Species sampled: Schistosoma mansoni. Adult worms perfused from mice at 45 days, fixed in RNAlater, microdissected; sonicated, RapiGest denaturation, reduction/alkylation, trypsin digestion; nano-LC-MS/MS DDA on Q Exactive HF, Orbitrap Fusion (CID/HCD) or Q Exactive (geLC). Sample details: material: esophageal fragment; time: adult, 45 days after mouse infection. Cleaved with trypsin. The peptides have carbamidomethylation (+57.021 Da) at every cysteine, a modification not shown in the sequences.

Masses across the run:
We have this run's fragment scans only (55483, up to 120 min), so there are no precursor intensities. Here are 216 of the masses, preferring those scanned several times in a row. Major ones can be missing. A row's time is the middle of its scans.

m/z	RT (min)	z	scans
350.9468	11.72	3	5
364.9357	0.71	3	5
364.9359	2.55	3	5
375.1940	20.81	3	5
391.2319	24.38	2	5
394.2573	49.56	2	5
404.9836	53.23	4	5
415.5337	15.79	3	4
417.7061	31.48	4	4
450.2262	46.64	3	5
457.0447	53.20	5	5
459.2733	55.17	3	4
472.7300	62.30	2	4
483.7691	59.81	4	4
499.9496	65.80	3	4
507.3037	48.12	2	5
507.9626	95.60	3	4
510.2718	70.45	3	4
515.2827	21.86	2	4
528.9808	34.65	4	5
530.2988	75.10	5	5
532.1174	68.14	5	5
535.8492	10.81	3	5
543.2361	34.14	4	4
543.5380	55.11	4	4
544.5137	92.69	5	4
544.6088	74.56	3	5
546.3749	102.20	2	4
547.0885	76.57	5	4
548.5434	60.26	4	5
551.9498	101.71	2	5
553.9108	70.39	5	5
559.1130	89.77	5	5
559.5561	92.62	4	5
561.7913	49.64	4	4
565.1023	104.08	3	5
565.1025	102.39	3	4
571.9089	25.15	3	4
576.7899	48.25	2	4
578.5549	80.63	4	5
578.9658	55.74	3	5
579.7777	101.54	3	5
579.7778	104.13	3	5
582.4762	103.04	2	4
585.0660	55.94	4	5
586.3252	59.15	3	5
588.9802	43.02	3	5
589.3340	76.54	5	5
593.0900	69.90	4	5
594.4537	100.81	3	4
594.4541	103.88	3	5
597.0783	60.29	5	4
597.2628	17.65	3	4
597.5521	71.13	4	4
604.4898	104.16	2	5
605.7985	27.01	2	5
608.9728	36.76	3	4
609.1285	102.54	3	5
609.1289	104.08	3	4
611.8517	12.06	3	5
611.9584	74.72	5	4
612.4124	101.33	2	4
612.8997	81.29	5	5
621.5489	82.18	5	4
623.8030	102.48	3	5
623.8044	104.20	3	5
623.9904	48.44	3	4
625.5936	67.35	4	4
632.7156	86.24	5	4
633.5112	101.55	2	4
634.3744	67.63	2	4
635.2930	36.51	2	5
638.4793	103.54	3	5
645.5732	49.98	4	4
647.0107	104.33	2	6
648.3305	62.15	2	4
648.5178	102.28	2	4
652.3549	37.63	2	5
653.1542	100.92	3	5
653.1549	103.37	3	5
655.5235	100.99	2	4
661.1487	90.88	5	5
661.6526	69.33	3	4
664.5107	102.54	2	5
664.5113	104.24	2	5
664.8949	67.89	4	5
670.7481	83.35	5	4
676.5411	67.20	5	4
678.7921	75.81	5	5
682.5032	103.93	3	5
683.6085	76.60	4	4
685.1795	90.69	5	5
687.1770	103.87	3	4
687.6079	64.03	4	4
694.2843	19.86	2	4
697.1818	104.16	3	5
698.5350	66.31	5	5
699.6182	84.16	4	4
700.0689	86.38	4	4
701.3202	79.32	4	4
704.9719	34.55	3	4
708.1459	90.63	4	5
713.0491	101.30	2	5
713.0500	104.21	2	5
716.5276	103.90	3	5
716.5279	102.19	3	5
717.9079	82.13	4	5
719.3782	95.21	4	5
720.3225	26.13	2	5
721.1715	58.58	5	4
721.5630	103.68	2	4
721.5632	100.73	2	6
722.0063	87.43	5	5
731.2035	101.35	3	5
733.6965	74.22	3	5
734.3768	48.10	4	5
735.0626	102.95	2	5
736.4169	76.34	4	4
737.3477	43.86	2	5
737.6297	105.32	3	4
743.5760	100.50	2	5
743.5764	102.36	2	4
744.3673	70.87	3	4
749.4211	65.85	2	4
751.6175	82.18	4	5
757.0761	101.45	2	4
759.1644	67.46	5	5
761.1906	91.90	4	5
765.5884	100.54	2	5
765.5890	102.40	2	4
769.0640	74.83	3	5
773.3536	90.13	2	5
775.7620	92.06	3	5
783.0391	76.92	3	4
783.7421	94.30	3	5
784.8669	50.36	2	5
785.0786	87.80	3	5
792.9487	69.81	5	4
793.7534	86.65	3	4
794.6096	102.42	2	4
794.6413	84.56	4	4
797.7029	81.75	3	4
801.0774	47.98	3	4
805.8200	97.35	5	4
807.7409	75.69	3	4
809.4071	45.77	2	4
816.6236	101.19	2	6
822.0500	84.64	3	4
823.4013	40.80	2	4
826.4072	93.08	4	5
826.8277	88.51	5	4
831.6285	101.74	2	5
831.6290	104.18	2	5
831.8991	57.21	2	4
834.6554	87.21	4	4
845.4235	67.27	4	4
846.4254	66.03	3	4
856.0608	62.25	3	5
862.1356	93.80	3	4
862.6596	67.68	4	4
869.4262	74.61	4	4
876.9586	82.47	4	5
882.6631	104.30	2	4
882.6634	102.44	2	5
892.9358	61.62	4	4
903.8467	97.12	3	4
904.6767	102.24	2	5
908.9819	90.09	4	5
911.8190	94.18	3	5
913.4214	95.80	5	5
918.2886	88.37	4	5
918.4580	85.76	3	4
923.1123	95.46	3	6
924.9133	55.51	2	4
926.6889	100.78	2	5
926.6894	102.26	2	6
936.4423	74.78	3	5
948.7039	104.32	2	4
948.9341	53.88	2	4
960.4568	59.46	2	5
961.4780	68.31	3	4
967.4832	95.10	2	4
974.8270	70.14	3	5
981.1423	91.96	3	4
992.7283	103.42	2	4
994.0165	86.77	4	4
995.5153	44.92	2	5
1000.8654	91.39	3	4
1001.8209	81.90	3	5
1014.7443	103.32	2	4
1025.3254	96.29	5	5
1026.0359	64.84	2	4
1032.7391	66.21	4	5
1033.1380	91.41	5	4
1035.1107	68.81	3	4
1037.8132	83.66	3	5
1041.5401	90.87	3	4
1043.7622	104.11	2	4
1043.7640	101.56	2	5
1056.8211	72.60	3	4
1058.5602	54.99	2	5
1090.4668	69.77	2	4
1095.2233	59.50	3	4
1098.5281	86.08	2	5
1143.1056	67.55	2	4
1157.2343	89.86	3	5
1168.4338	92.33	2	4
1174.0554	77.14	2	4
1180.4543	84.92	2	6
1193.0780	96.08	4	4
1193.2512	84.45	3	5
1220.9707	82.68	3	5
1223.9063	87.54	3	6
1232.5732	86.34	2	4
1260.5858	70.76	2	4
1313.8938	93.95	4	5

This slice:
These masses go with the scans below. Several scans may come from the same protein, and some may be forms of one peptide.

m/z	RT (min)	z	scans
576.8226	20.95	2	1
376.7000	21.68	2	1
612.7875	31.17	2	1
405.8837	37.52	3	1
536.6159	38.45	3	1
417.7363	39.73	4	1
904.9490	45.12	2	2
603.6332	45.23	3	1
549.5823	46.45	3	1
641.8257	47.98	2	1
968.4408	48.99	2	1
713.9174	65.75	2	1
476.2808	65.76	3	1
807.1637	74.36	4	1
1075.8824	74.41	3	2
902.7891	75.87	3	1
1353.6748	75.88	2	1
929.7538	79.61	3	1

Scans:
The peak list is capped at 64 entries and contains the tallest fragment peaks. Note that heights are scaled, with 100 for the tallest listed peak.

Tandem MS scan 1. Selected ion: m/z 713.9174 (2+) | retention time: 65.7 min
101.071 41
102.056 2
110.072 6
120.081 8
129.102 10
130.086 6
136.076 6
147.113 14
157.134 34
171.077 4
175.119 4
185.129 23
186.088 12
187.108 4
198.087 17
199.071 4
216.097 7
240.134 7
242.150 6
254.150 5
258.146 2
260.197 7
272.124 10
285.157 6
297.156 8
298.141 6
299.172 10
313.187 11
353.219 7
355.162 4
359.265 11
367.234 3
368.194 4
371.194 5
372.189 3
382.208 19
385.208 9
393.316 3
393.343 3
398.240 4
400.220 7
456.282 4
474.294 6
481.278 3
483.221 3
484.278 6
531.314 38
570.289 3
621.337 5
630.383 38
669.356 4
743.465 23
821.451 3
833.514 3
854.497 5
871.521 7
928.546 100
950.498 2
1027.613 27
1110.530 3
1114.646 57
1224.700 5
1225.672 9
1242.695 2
Fragment ions:
- 101.071: imm(Q)
- 129.102: y1-H2O
- 130.086: y1-NH3
- 147.113: y1
- 157.134: a2
- 185.129: b2
- 186.088: internal GQ
- 187.108: internal SV
- 198.087: internal QS-H2O
- 216.097: internal QS
- 242.150: internal LQ
- 260.197: y2
- 272.124: internal VGD
- 285.157: internal VGQ
- 299.172: internal GQI
- 313.187: b3
- 359.265: y3
- 371.194: internal VGDV
- 372.189: internal QSVG
- 382.208: b4-H2O
- 385.208: internal IVGD
- 398.240: internal VGQI
- 400.220: b4
- 456.282: y4-H2O
- 474.294: y4
- 481.278: b5-H2O
- 531.314: y5
- 630.383: y6
- 743.465: y7
- 854.497: y8-NH3
- 871.521: y8
- 928.546: y9
- 1027.613: y10
- 1114.646: y11
- 1224.700: y12-H2O
- 1225.672: y12-NH3
- 1242.695: y12
Proposed peptide: ALQSVGQIVGDVLK, 99%
Protein: Putative 26s protease regulatory subunit S10b (G4VTJ6)

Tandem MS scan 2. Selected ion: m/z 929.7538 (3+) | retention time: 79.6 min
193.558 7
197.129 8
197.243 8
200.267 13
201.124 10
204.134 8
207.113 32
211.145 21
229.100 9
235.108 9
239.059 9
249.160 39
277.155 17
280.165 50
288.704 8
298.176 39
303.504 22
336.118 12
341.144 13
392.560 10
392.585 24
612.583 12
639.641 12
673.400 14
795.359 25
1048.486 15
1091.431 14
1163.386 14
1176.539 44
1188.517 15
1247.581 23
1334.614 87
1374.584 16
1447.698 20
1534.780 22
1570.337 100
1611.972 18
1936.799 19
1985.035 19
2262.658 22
Fragment ions: no assignments
Proposed peptide: unidentified

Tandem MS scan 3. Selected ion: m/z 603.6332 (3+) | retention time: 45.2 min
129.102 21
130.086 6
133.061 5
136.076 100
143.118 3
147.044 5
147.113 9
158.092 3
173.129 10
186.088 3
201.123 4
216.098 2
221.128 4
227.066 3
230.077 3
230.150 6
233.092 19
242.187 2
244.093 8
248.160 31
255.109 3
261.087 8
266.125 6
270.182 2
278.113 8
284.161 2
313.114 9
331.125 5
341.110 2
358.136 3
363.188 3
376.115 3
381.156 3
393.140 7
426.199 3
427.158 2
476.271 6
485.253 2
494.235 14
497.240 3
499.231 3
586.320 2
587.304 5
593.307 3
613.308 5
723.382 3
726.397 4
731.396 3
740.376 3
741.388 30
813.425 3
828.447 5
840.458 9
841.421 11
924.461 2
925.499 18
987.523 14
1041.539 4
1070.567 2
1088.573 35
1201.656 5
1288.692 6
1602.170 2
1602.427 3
Fragment ions:
- 129.102: y1-H2O
- 130.086: y1-NH3
- 136.076: imm(Y)
- 147.113: y1
- 173.129: internal SI-CO
- 201.123: internal SI
- 216.098: internal QS
- 230.077: internal ND
- 230.150: y2-H2O
- 244.093: internal DQ
- 248.160: y2
- 261.087: b2-NH3
- 266.125: internal HQ
- 278.113: b2
- 313.114: internal DQS-H2O
- 331.125: internal DQS
- 358.136: internal NDQ
- 363.188: y3
- 376.115: b3-NH3
- 393.140: b3
- 476.271: y4
- 485.253: internal TFVH
- 494.235: internal HQLD
- 586.320: y5-H2O
- 587.304: y5-NH3
- 723.382: y6-H2O
- 741.388: y6
- 840.458: y7
- 987.523: y8
- 1070.567: y9-H2O
- 1088.573: y9
- 1201.656: y10
- 1288.692: y11
Proposed peptide: YNDQSITFVHQLDTK, 99%
Protein: Actin-related protein 2/3 complex subunit (A0A5K4F1Q8)

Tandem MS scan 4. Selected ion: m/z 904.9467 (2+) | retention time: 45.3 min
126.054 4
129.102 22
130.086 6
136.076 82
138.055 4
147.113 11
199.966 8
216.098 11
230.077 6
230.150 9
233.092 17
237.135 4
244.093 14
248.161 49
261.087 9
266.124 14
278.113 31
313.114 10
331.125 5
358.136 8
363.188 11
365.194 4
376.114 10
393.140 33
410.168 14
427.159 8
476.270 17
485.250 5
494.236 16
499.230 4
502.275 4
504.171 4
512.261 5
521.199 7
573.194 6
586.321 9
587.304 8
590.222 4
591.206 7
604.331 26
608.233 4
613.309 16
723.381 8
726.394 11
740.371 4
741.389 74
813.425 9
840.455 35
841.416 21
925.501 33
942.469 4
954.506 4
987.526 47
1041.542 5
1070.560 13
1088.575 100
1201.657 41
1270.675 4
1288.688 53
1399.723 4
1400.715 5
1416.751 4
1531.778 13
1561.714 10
Same neutral mass as scan 3, in a different charge state and at about the same time. Shared peaks include scan 3's y3, y4, y6, y7, y8, y9, y10 and y11.
Fragment ions:
- 129.102: y1-H2O
- 130.086: y1-NH3
- 136.076: imm(Y)
- 147.113: y1
- 216.098: internal QS
- 230.077: internal ND
- 230.150: y2-H2O
- 237.135: internal VH
- 244.093: internal DQ
- 248.161: y2
- 261.087: b2-NH3
- 266.124: internal HQ
- 278.113: b2
- 313.114: internal DQS-H2O
- 331.125: internal DQS
- 358.136: internal NDQ
- 363.188: y3
- 365.194: internal VHQ
- 376.114: b3-NH3
- 393.140: b3
- 476.270: y4
- 485.250: internal TFVH
- 494.236: internal HQLD
- 504.171: b4-NH3
- 512.261: internal FVHQ
- 521.199: b4
- 586.321: y5-H2O
- 587.304: y5-NH3
- 590.222: b5-H2O
- 591.206: b5-NH3
- 604.331: y5
- 608.233: b5
- 723.381: y6-H2O
- 741.389: y6
- 840.455: y7
- 987.526: y8
- 1070.560: y9-H2O
- 1088.575: y9
- 1201.657: y10
- 1270.675: y11-H2O
- 1288.688: y11
- 1399.723: y12-NH3
- 1400.715: y12-NH3 isotope
- 1416.751: y12
- 1531.778: y13
- 1561.714: b13
Proposed peptide: YNDQSITFVHQLDTK, 99%
Protein: Actin-related protein 2/3 complex subunit (A0A5K4F1Q8)

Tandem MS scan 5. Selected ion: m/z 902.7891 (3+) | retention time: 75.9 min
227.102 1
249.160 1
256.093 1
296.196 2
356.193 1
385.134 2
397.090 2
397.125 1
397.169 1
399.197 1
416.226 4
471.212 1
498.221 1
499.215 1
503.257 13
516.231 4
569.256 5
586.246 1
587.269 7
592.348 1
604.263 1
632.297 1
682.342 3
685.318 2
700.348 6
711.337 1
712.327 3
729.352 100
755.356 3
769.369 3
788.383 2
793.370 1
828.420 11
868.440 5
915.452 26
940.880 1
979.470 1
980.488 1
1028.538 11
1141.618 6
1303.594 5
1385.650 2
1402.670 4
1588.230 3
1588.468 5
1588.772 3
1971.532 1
Fragment ions:
- 227.102: internal PE
- 256.093: b3-H2O
- 385.134: b4-H2O
- 399.197: y4-NH3
- 416.226: y4
- 498.221: b5-H2O
- 503.257: y5
- 516.231: b5
- 569.256: b6-H2O
- 587.269: b6
- 632.297: y6
- 682.342: b7-H2O
- 700.348: b7
- 711.337: y7-H2O
- 712.327: y7-NH3
- 729.352: y7
- 769.369: b8-H2O
- 828.420: y8
- 868.440: b9-H2O
- 915.452: y9
- 1028.538: y10
- 1141.618: y11
- 1303.594: b13
- 1385.650: b14-NH3
- 1402.670: b14
- 1588.772: y15-NH3
Proposed peptide: DGTELALSVNTSDVYLLSVPESPSGR, 99%
Protein: Actin-related protein 2/3 complex subunit (A0A5K4F1Q8)

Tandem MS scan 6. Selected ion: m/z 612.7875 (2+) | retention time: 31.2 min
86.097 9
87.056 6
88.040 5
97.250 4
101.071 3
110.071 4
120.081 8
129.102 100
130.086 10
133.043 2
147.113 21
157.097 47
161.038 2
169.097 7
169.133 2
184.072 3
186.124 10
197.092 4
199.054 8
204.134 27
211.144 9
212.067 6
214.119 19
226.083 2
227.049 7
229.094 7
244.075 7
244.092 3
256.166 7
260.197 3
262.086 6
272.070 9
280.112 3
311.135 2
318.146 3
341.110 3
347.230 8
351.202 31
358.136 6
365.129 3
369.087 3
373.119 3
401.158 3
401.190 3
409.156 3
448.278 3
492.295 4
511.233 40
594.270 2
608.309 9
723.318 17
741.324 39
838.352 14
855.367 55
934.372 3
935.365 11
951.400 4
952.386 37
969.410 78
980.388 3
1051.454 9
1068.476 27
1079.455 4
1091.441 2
Fragment ions:
- 87.056: imm(N)
- 120.081: imm(F)
- 129.102: a2
- 130.086: y1-NH3
- 133.043: imm(C(cam))
- 147.113: y1
- 157.097: b2
- 186.124: y2-H2O
- 204.134: y2
- 214.119: internal VN
- 226.083: internal NE-H2O
- 229.094: internal NN
- 244.075: internal TC-H2O
- 244.092: internal NE
- 256.166: b3
- 262.086: internal TC
- 351.202: y3
- 358.136: internal NNE
- 365.129: internal CFG
- 409.156: internal TCF
- 511.233: y4
- 594.270: y5-H2O
- 723.318: y6-H2O
- 741.324: y6
- 855.367: y7
- 951.400: y8-H2O
- 952.386: y8-NH3
- 969.410: y8
- 1051.454: y9-NH3
- 1068.476: y9
Proposed peptide: GVVNNETCFGK, 99%
Protein: DUF3421 domain-containing protein (A0A3Q0KSA4)

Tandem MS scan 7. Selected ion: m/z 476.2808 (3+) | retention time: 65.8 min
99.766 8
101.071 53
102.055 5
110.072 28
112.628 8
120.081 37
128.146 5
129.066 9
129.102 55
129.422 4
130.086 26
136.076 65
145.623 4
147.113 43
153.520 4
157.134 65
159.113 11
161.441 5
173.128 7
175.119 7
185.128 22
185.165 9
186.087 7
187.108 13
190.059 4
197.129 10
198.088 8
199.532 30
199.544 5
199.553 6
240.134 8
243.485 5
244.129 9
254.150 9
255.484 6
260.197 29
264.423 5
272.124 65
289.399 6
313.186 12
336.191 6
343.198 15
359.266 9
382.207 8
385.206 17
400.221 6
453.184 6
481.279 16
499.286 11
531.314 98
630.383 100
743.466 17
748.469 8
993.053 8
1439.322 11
Same neutral mass as scan 1, at another charge and at about the same time. Shared peaks include that scan's b3, b4, y1, y2, y3, y5, y6 and y7.
Fragment ions:
- 101.071: imm(Q)
- 129.102: y1-H2O
- 130.086: y1-NH3
- 147.113: y1
- 157.134: a2
- 159.113: internal SV-CO
- 185.128: b2
- 186.087: internal GQ
- 187.108: internal SV
- 244.129: internal SVG
- 260.197: y2
- 272.124: internal VGD
- 313.186: b3
- 359.266: y3
- 382.207: b4-H2O
- 385.206: internal IVGD
- 400.221: b4
- 481.279: b5-H2O
- 499.286: b5
- 531.314: y5
- 630.383: y6
- 743.466: y7
Proposed peptide: ALQSVGQIVGDVLK, 99%
Protein: Putative 26s protease regulatory subunit S10b (G4VTJ6)

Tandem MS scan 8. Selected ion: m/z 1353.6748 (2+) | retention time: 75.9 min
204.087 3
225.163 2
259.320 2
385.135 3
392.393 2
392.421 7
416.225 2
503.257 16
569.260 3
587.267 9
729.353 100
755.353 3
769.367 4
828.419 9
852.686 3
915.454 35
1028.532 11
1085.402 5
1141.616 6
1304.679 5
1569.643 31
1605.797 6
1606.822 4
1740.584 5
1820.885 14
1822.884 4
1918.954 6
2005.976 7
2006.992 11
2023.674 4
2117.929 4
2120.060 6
Same neutral mass as scan 5, in a different charge state and at about the same time. The peaks in common include that scan's b6, y4, y5, y7, y8, y9, y10 and y11.
Fragment ions:
- 385.135: b4-H2O
- 416.225: y4
- 503.257: y5
- 569.260: b6-H2O
- 587.267: b6
- 729.353: y7
- 769.367: b8-H2O
- 828.419: y8
- 915.454: y9
- 1028.532: y10
- 1141.616: y11
- 1304.679: y12
- 1605.797: y15
- 1820.885: y17
- 2006.992: y19
- 2120.060: y20
Proposed peptide: DGTELALSVNTSDVYLLSVPESPSGR, 90%
Protein: Actin-related protein 2/3 complex subunit (A0A5K4F1Q8)

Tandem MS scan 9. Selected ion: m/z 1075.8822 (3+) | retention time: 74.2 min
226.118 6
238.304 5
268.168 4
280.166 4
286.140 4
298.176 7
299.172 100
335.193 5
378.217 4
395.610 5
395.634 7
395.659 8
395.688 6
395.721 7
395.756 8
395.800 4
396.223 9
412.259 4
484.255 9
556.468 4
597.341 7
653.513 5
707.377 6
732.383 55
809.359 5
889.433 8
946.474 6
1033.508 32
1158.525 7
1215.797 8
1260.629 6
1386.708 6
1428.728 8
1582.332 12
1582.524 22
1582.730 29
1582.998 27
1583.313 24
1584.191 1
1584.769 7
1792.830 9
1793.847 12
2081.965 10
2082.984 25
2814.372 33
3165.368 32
Fragment ions:
- 226.118: internal PAG
- 268.168: internal IPG
- 280.166: internal PLS-H2O
- 298.176: internal PLS
- 299.172: b3
- 396.223: internal PAGAV
- 412.259: b4
- 484.255: internal PLSW
- 597.341: internal PLSWI
- 732.383: y6
- 946.474: y8
- 1033.508: y9
- 1260.629: y12
- 1428.728: y14
- 1792.830: y17
- 1793.847: y17 isotope
- 2814.372: y26
Proposed peptide: GLQIPLSWIPGRDGFCPAGAVSVDNICVAR, 90%
Protein: DUF3421 domain-containing protein (A0A3Q0KSA4)

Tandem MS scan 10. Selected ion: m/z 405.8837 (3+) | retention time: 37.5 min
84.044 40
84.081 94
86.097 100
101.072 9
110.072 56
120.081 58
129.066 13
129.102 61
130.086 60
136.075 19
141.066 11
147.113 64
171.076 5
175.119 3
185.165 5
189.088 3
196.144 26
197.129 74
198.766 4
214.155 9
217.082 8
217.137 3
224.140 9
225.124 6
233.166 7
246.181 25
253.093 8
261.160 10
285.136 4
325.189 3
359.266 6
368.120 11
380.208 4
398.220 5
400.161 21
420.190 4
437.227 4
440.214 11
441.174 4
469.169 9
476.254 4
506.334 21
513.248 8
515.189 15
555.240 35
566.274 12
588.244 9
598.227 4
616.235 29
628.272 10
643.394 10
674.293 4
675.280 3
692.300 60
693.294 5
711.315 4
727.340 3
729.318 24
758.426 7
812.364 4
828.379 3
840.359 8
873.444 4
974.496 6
Fragment ions:
- 84.044: imm(Q-NH3)
- 84.081: imm(K-NH3)
- 86.097: imm(L/I)
- 101.072: a1
- 110.072: imm(H)
- 120.081: imm(F)
- 129.102: y1-H2O
- 130.086: y1-NH3
- 147.113: y1
- 189.088: internal TD-CO
- 214.155: a2
- 217.082: internal TD
- 224.140: b2-H2O
- 225.124: b2-NH3
- 233.166: internal FI-CO
- 246.181: y2
- 253.093: internal DH
- 261.160: internal FI
- 285.136: internal HF
- 325.189: b3-H2O
- 359.266: y3
- 368.120: internal DDH
- 398.220: internal HFI
- 400.161: internal DHF
- 420.190: b7-H2O++
- 437.227: y7++
- 440.214: b4-H2O
- 469.169: internal TDDH
- 506.334: y4
- 513.248: internal DHFI
- 515.189: internal DDHF
- 555.240: b5-H2O
- 643.394: y5
- 692.300: b6-H2O
- 758.426: y6
- 840.359: b7-NH3
- 873.444: y7
- 974.496: y8
Proposed peptide: QLTDDHFIVK, 99%
Protein: Putative 26s protease regulatory subunit S10b (G4VTJ6)

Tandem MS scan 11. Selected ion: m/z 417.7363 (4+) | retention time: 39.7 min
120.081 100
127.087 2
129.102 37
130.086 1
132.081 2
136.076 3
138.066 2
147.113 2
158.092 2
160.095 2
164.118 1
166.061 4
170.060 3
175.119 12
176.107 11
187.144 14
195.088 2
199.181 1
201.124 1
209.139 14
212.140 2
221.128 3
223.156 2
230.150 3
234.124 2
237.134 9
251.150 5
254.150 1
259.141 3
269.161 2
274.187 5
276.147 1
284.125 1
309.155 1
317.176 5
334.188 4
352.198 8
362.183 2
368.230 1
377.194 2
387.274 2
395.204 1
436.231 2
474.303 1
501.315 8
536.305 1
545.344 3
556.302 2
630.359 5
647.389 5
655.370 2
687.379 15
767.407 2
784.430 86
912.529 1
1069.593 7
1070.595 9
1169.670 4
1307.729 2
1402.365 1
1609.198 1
Fragment ions:
- 120.081: imm(F)
- 158.092: y1-NH3
- 175.119: y1
- 209.139: internal HV-CO
- 212.140: internal TK-H2O
- 221.128: a2
- 223.156: internal IH-CO
- 230.150: internal TK
- 237.134: internal HV
- 251.150: internal IH
- 274.187: y2
- 284.125: internal PGE
- 334.188: internal TIH-H2O
- 352.198: internal TIH
- 387.274: y3
- 395.204: internal HVGT
- 501.315: y4
- 630.359: y5
- 687.379: y6
- 767.407: y7-NH3
- 784.430: y7
- 912.529: y8
- 1070.595: y10
- 1169.670: y11
Proposed peptide: FTIHVGTKPGENIVR, 99%
Protein: Universal stress protein G, putative (G4LZI3)

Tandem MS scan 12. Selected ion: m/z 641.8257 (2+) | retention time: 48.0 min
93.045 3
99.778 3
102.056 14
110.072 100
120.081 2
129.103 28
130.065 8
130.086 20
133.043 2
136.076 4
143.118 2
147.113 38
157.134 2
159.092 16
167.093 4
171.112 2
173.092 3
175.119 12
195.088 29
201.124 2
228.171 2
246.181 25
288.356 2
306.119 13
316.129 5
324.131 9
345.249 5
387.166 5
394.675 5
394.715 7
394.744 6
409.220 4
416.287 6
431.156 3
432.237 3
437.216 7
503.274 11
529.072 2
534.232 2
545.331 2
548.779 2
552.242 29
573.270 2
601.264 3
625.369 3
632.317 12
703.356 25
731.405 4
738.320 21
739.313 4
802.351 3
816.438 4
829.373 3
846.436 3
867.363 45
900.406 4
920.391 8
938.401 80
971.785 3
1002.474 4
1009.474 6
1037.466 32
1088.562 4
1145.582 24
Fragment ions:
- 102.056: imm(E)
- 110.072: imm(H)
- 129.103: y1-H2O
- 130.086: y1-NH3
- 143.118: internal AV-CO
- 147.113: y1
- 159.092: imm(W)
- 167.093: a2
- 171.112: internal AV
- 195.088: b2
- 228.171: y2-H2O
- 246.181: y2
- 306.119: b3-H2O
- 316.129: internal WE
- 324.131: b3
- 345.249: y3
- 387.166: internal WEA
- 409.220: a4
- 416.287: y4
- 431.156: internal DWE
- 437.216: b4
- 534.232: b5-H2O
- 545.331: y5
- 552.242: b5
- 731.405: y6
- 738.320: b6
- 846.436: y7
- 867.363: b7
- 920.391: b8-H2O
- 938.401: b8
- 1009.474: a9
- 1037.466: b9
- 1088.562: y9
- 1145.582: y10
Proposed peptide: HGEIDWEAVVK, 99%
Protein: Putative 26s protease regulatory subunit S10b (G4VTJ6)

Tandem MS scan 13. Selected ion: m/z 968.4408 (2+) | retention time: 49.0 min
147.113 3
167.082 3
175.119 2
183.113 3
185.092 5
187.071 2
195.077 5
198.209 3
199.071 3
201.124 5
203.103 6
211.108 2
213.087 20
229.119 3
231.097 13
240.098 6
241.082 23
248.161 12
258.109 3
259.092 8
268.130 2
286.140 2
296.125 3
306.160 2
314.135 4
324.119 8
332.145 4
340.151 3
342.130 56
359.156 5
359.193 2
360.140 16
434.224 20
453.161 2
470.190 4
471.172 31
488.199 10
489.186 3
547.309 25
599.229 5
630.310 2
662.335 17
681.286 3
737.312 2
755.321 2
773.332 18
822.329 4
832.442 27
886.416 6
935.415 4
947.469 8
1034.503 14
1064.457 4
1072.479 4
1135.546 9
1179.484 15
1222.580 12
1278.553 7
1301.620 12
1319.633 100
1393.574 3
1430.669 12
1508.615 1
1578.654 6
Fragment ions:
- 147.113: y1
- 167.082: internal PS-H2O
- 185.092: internal PS
- 187.071: internal GE
- 231.097: a2
- 240.098: internal EQ-H2O
- 241.082: b2-H2O
- 248.161: y2
- 258.109: internal EQ
- 259.092: b2
- 268.130: internal PST-H2O
- 286.140: internal PST
- 332.145: a3
- 342.130: b3-H2O
- 359.156: internal TEQ
- 359.193: y3-H2O
- 360.140: b3
- 434.224: y4
- 471.172: b4-H2O
- 488.199: internal ETEQ
- 489.186: b4
- 547.309: y5
- 599.229: b5-H2O
- 662.335: y6
- 832.442: y8
- 947.469: y9
- 1034.503: y10
- 1135.546: y11
- 1222.580: y12
- 1301.620: y13-H2O
- 1319.633: y13
- 1430.669: y14-NH3
Proposed peptide: (+42.01)-SETEQPSTSDGLDIGETK, 99%
Protein: Universal stress protein G, putative (G4LZI3)
Likely interfering peptide: EVEANDVDEIEEEEMR, charge 2, m/z 968.41; its peaks: y1 175.119, b2 229.119, y2 306.160, y6 822.329, y7 935.415, y8 1064.457, y9 1179.484, y10 1278.553, y11 1393.574, y13 1578.654

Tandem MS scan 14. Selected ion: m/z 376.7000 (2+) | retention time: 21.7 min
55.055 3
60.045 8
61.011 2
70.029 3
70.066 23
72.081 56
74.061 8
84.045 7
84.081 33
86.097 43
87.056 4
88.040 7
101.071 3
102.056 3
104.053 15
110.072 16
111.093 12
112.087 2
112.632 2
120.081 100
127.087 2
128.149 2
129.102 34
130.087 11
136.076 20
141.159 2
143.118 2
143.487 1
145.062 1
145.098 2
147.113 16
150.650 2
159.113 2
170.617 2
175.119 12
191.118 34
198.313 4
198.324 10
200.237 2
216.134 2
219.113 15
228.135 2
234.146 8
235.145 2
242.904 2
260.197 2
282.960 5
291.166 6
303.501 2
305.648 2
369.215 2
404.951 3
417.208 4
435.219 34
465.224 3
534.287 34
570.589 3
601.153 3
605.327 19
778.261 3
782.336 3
Fragment ions:
- 60.045: imm(S)
- 72.081: imm(V)
- 84.081: imm(K-NH3)
- 120.081: imm(F)
- 129.102: y1-H2O
- 130.087: y1-NH3
- 145.062: internal GS
- 147.113: y1
- 191.118: a2
- 216.134: y2-H2O
- 219.113: b2
- 228.135: internal AVG
- 234.146: y2
- 291.166: y3
- 417.208: y5-H2O
- 435.219: y5
- 534.287: y6
- 605.327: y7
Proposed peptide: FAVGSGSK, 99%
Protein: Actin-related protein 2/3 complex subunit (A0A5K4F1Q8)

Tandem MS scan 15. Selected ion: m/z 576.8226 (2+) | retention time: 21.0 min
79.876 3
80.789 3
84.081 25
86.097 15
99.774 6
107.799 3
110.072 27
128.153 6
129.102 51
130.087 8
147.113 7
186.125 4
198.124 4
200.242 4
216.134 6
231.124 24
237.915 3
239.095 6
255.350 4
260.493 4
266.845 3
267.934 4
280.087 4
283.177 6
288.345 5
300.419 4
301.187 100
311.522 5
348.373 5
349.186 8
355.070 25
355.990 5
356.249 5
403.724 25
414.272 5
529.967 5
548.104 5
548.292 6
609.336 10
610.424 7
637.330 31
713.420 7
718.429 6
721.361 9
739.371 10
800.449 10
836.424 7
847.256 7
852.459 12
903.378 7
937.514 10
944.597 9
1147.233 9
Fragment ions:
- 84.081: imm(K-NH3)
- 86.097: imm(L/I)
- 110.072: imm(H)
- 129.102: y1-H2O
- 130.087: y1-NH3
- 147.113: y1
- 186.125: y2-H2O
- 198.124: b2-H2O
- 216.134: b2
- 283.177: y3-H2O
- 301.187: y3
- 414.272: y4
- 713.420: y7
- 721.361: b7-H2O
- 739.371: b7
- 800.449: y8
- 852.459: b8
- 937.514: y9
Proposed peptide: SKHSGELLPGK, 99%
Protein: DUF3421 domain-containing protein (A0A3Q0KSA4)

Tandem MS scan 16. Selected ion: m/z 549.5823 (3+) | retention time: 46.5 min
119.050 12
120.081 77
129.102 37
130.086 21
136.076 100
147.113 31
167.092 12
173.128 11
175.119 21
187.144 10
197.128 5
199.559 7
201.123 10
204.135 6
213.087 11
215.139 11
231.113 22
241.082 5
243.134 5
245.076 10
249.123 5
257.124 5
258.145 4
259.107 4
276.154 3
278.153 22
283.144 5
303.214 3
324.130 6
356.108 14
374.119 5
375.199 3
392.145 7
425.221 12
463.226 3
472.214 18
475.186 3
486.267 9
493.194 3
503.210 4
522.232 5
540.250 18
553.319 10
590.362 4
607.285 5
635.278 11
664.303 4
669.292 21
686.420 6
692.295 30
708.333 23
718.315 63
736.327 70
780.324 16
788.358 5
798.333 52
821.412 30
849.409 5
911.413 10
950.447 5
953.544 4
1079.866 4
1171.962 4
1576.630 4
Fragment ions:
- 120.081: imm(F)
- 129.102: y1-H2O
- 130.086: y1-NH3
- 136.076: imm(Y)
- 147.113: y1
- 187.144: internal TI-CO
- 197.128: internal TI-H2O
- 215.139: internal TI
- 243.134: internal IE
- 245.076: internal ED
- 278.153: y2
- 356.108: internal EED-H2O
- 374.119: internal EED
- 392.145: internal EDF
- 425.221: y3
- 472.214: b4
- 540.250: y4
- 607.285: a5
- 635.278: b5
- 669.292: y5
- 708.333: a6
- 718.315: b6-H2O
- 736.327: b6
- 780.324: y6-H2O
- 788.358: y12++
- 798.333: y6
- 821.412: a7
- 849.409: b7
- 911.413: y7
Proposed peptide: AERDYTIEEDFMK, 99%
Protein: Putative 26s protease regulatory subunit S10b (G4VTJ6)

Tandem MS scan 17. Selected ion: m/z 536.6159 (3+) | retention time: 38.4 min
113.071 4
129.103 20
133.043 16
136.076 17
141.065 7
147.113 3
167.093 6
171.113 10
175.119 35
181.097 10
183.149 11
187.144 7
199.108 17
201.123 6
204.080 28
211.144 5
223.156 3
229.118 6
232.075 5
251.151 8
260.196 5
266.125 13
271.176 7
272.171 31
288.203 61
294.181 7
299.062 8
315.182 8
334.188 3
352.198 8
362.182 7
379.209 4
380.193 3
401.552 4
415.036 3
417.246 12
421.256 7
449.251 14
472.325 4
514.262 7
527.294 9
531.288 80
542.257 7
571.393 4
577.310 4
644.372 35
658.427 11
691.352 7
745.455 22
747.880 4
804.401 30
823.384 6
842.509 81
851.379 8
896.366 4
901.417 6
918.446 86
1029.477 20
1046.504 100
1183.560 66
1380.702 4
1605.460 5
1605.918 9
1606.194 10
Fragment ions:
- 133.043: imm(C(cam))
- 171.113: internal PT-CO
- 175.119: y1
- 181.097: internal PT-H2O
- 183.149: a2
- 199.108: internal PT
- 211.144: b2
- 223.156: internal IH-CO
- 251.151: internal IH
- 266.125: internal HQ
- 271.176: y2-NH3
- 288.203: y2
- 294.181: b3-H2O
- 334.188: internal TIH-H2O
- 352.198: internal TIH
- 379.209: internal IHQ
- 417.246: y3
- 449.251: internal PTIH
- 514.262: y4-NH3
- 531.288: y4
- 577.310: internal PTIHQ
- 644.372: y5
- 691.352: internal PTIHQN
- 747.880: y12++
- 804.401: y6
- 901.417: y7-NH3
- 918.446: y7
- 1029.477: y8-NH3
- 1046.504: y8
- 1183.560: y9
Proposed peptide: LPTIHQNCINEIR, 99%
Protein: Actin-related protein 2/3 complex subunit (A0A5K4F1Q8)
Likely interfering peptide: CAPSSVLLAR, charge 2, m/z 537.29; its peaks: b2 232.075, y4 472.325, y5 571.393, y6 658.427, y7 745.455, y8 842.509

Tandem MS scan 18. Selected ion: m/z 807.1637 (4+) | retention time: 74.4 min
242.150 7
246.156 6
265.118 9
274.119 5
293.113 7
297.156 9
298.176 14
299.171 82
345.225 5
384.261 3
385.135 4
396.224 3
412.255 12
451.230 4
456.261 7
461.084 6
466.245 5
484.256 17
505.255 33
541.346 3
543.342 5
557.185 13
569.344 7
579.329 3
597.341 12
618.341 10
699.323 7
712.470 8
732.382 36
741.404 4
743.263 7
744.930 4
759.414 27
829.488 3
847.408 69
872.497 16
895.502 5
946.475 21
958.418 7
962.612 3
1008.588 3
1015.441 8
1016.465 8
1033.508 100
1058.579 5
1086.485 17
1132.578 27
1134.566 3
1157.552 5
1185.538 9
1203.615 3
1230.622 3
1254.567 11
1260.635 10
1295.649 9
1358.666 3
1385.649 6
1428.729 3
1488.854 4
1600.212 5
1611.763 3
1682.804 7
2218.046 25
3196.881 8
The same neutral mass as scan 9, in a different charge state and at about the same time. The peaks in common include that scan's b3, b4, y6, y8, y9, y12 and y14.
Fragment ions:
- 242.150: internal LQ
- 246.156: y2
- 274.119: internal SW
- 297.156: internal PAGA
- 298.176: internal PLS
- 299.171: b3
- 345.225: y3
- 384.261: a4
- 396.224: internal PAGAV
- 412.255: b4
- 484.256: internal PLSW
- 505.255: y4
- 597.341: internal PLSWI
- 618.341: y5
- 732.382: y6
- 847.408: y7
- 895.502: b8
- 946.475: y8
- 1008.588: b9
- 1033.508: y9
- 1132.578: y10
- 1157.552: y22-NH3++
- 1203.615: y11
- 1260.635: y12
- 1295.649: b25-H2O++
- 1428.729: y14
- 2218.046: y21
Proposed peptide: GLQIPLSWIPGRDGFCPAGAVSVDNICVAR, 99%
Protein: DUF3421 domain-containing protein (A0A3Q0KSA4)

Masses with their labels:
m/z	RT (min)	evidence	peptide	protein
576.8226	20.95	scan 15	SKHSGELLPGK	DUF3421 domain-containing protein (A0A3Q0KSA4)
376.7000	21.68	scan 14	FAVGSGSK	Actin-related protein 2/3 complex subunit (A0A5K4F1Q8)
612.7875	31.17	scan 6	GVVNNETCFGK	DUF3421 domain-containing protein (A0A3Q0KSA4)
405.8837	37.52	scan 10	QLTDDHFIVK	Putative 26s protease regulatory subunit S10b (G4VTJ6)
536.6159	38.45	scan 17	LPTIHQNCINEIR	Actin-related protein 2/3 complex subunit (A0A5K4F1Q8)
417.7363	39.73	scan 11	FTIHVGTKPGENIVR	Universal stress protein G, putative (G4LZI3)
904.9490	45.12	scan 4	YNDQSITFVHQLDTK	Actin-related protein 2/3 complex subunit (A0A5K4F1Q8)
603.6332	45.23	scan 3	YNDQSITFVHQLDTK	Actin-related protein 2/3 complex subunit (A0A5K4F1Q8)
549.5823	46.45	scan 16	AERDYTIEEDFMK	Putative 26s protease regulatory subunit S10b (G4VTJ6)
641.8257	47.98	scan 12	HGEIDWEAVVK	Putative 26s protease regulatory subunit S10b (G4VTJ6)
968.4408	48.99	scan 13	(+42.01)-SETEQPSTSDGLDIGETK	Universal stress protein G, putative (G4LZI3)
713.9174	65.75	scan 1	ALQSVGQIVGDVLK	Putative 26s protease regulatory subunit S10b (G4VTJ6)
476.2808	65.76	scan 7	ALQSVGQIVGDVLK	Putative 26s protease regulatory subunit S10b (G4VTJ6)
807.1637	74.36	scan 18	GLQIPLSWIPGRDGFCPAGAVSVDNICVAR	DUF3421 domain-containing protein (A0A3Q0KSA4)
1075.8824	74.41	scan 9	GLQIPLSWIPGRDGFCPAGAVSVDNICVAR	DUF3421 domain-containing protein (A0A3Q0KSA4)
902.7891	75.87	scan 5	DGTELALSVNTSDVYLLSVPESPSGR	Actin-related protein 2/3 complex subunit (A0A5K4F1Q8)
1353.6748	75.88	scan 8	DGTELALSVNTSDVYLLSVPESPSGR	Actin-related protein 2/3 complex subunit (A0A5K4F1Q8)
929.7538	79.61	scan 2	unknown	-

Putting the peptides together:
- Scans 1, 7, 10, 12 and 16: 4 peptides of Putative 26s protease regulatory subunit S10b (G4VTJ6). These scans cover residues 55-78, 329-339 and 363-375 of its 395 residues.
- Scans 3, 4, 5, 8, 14 and 17: 4 peptides of Actin-related protein 2/3 complex subunit (A0A5K4F1Q8). These scans cover residues 20-45, 116-123, 277-291 and 322-334 of its 373 residues.
- Scans 6, 9, 15 and 18: 3 peptides of DUF3421 domain-containing protein (A0A3Q0KSA4). These scans cover residues 7-47 and 115-125 of its 155 residues.
- Scans 11 and 13: 2 peptides of Universal stress protein G, putative (G4LZI3). These scans cover residues 2-19 and 118-132 of its 184 residues.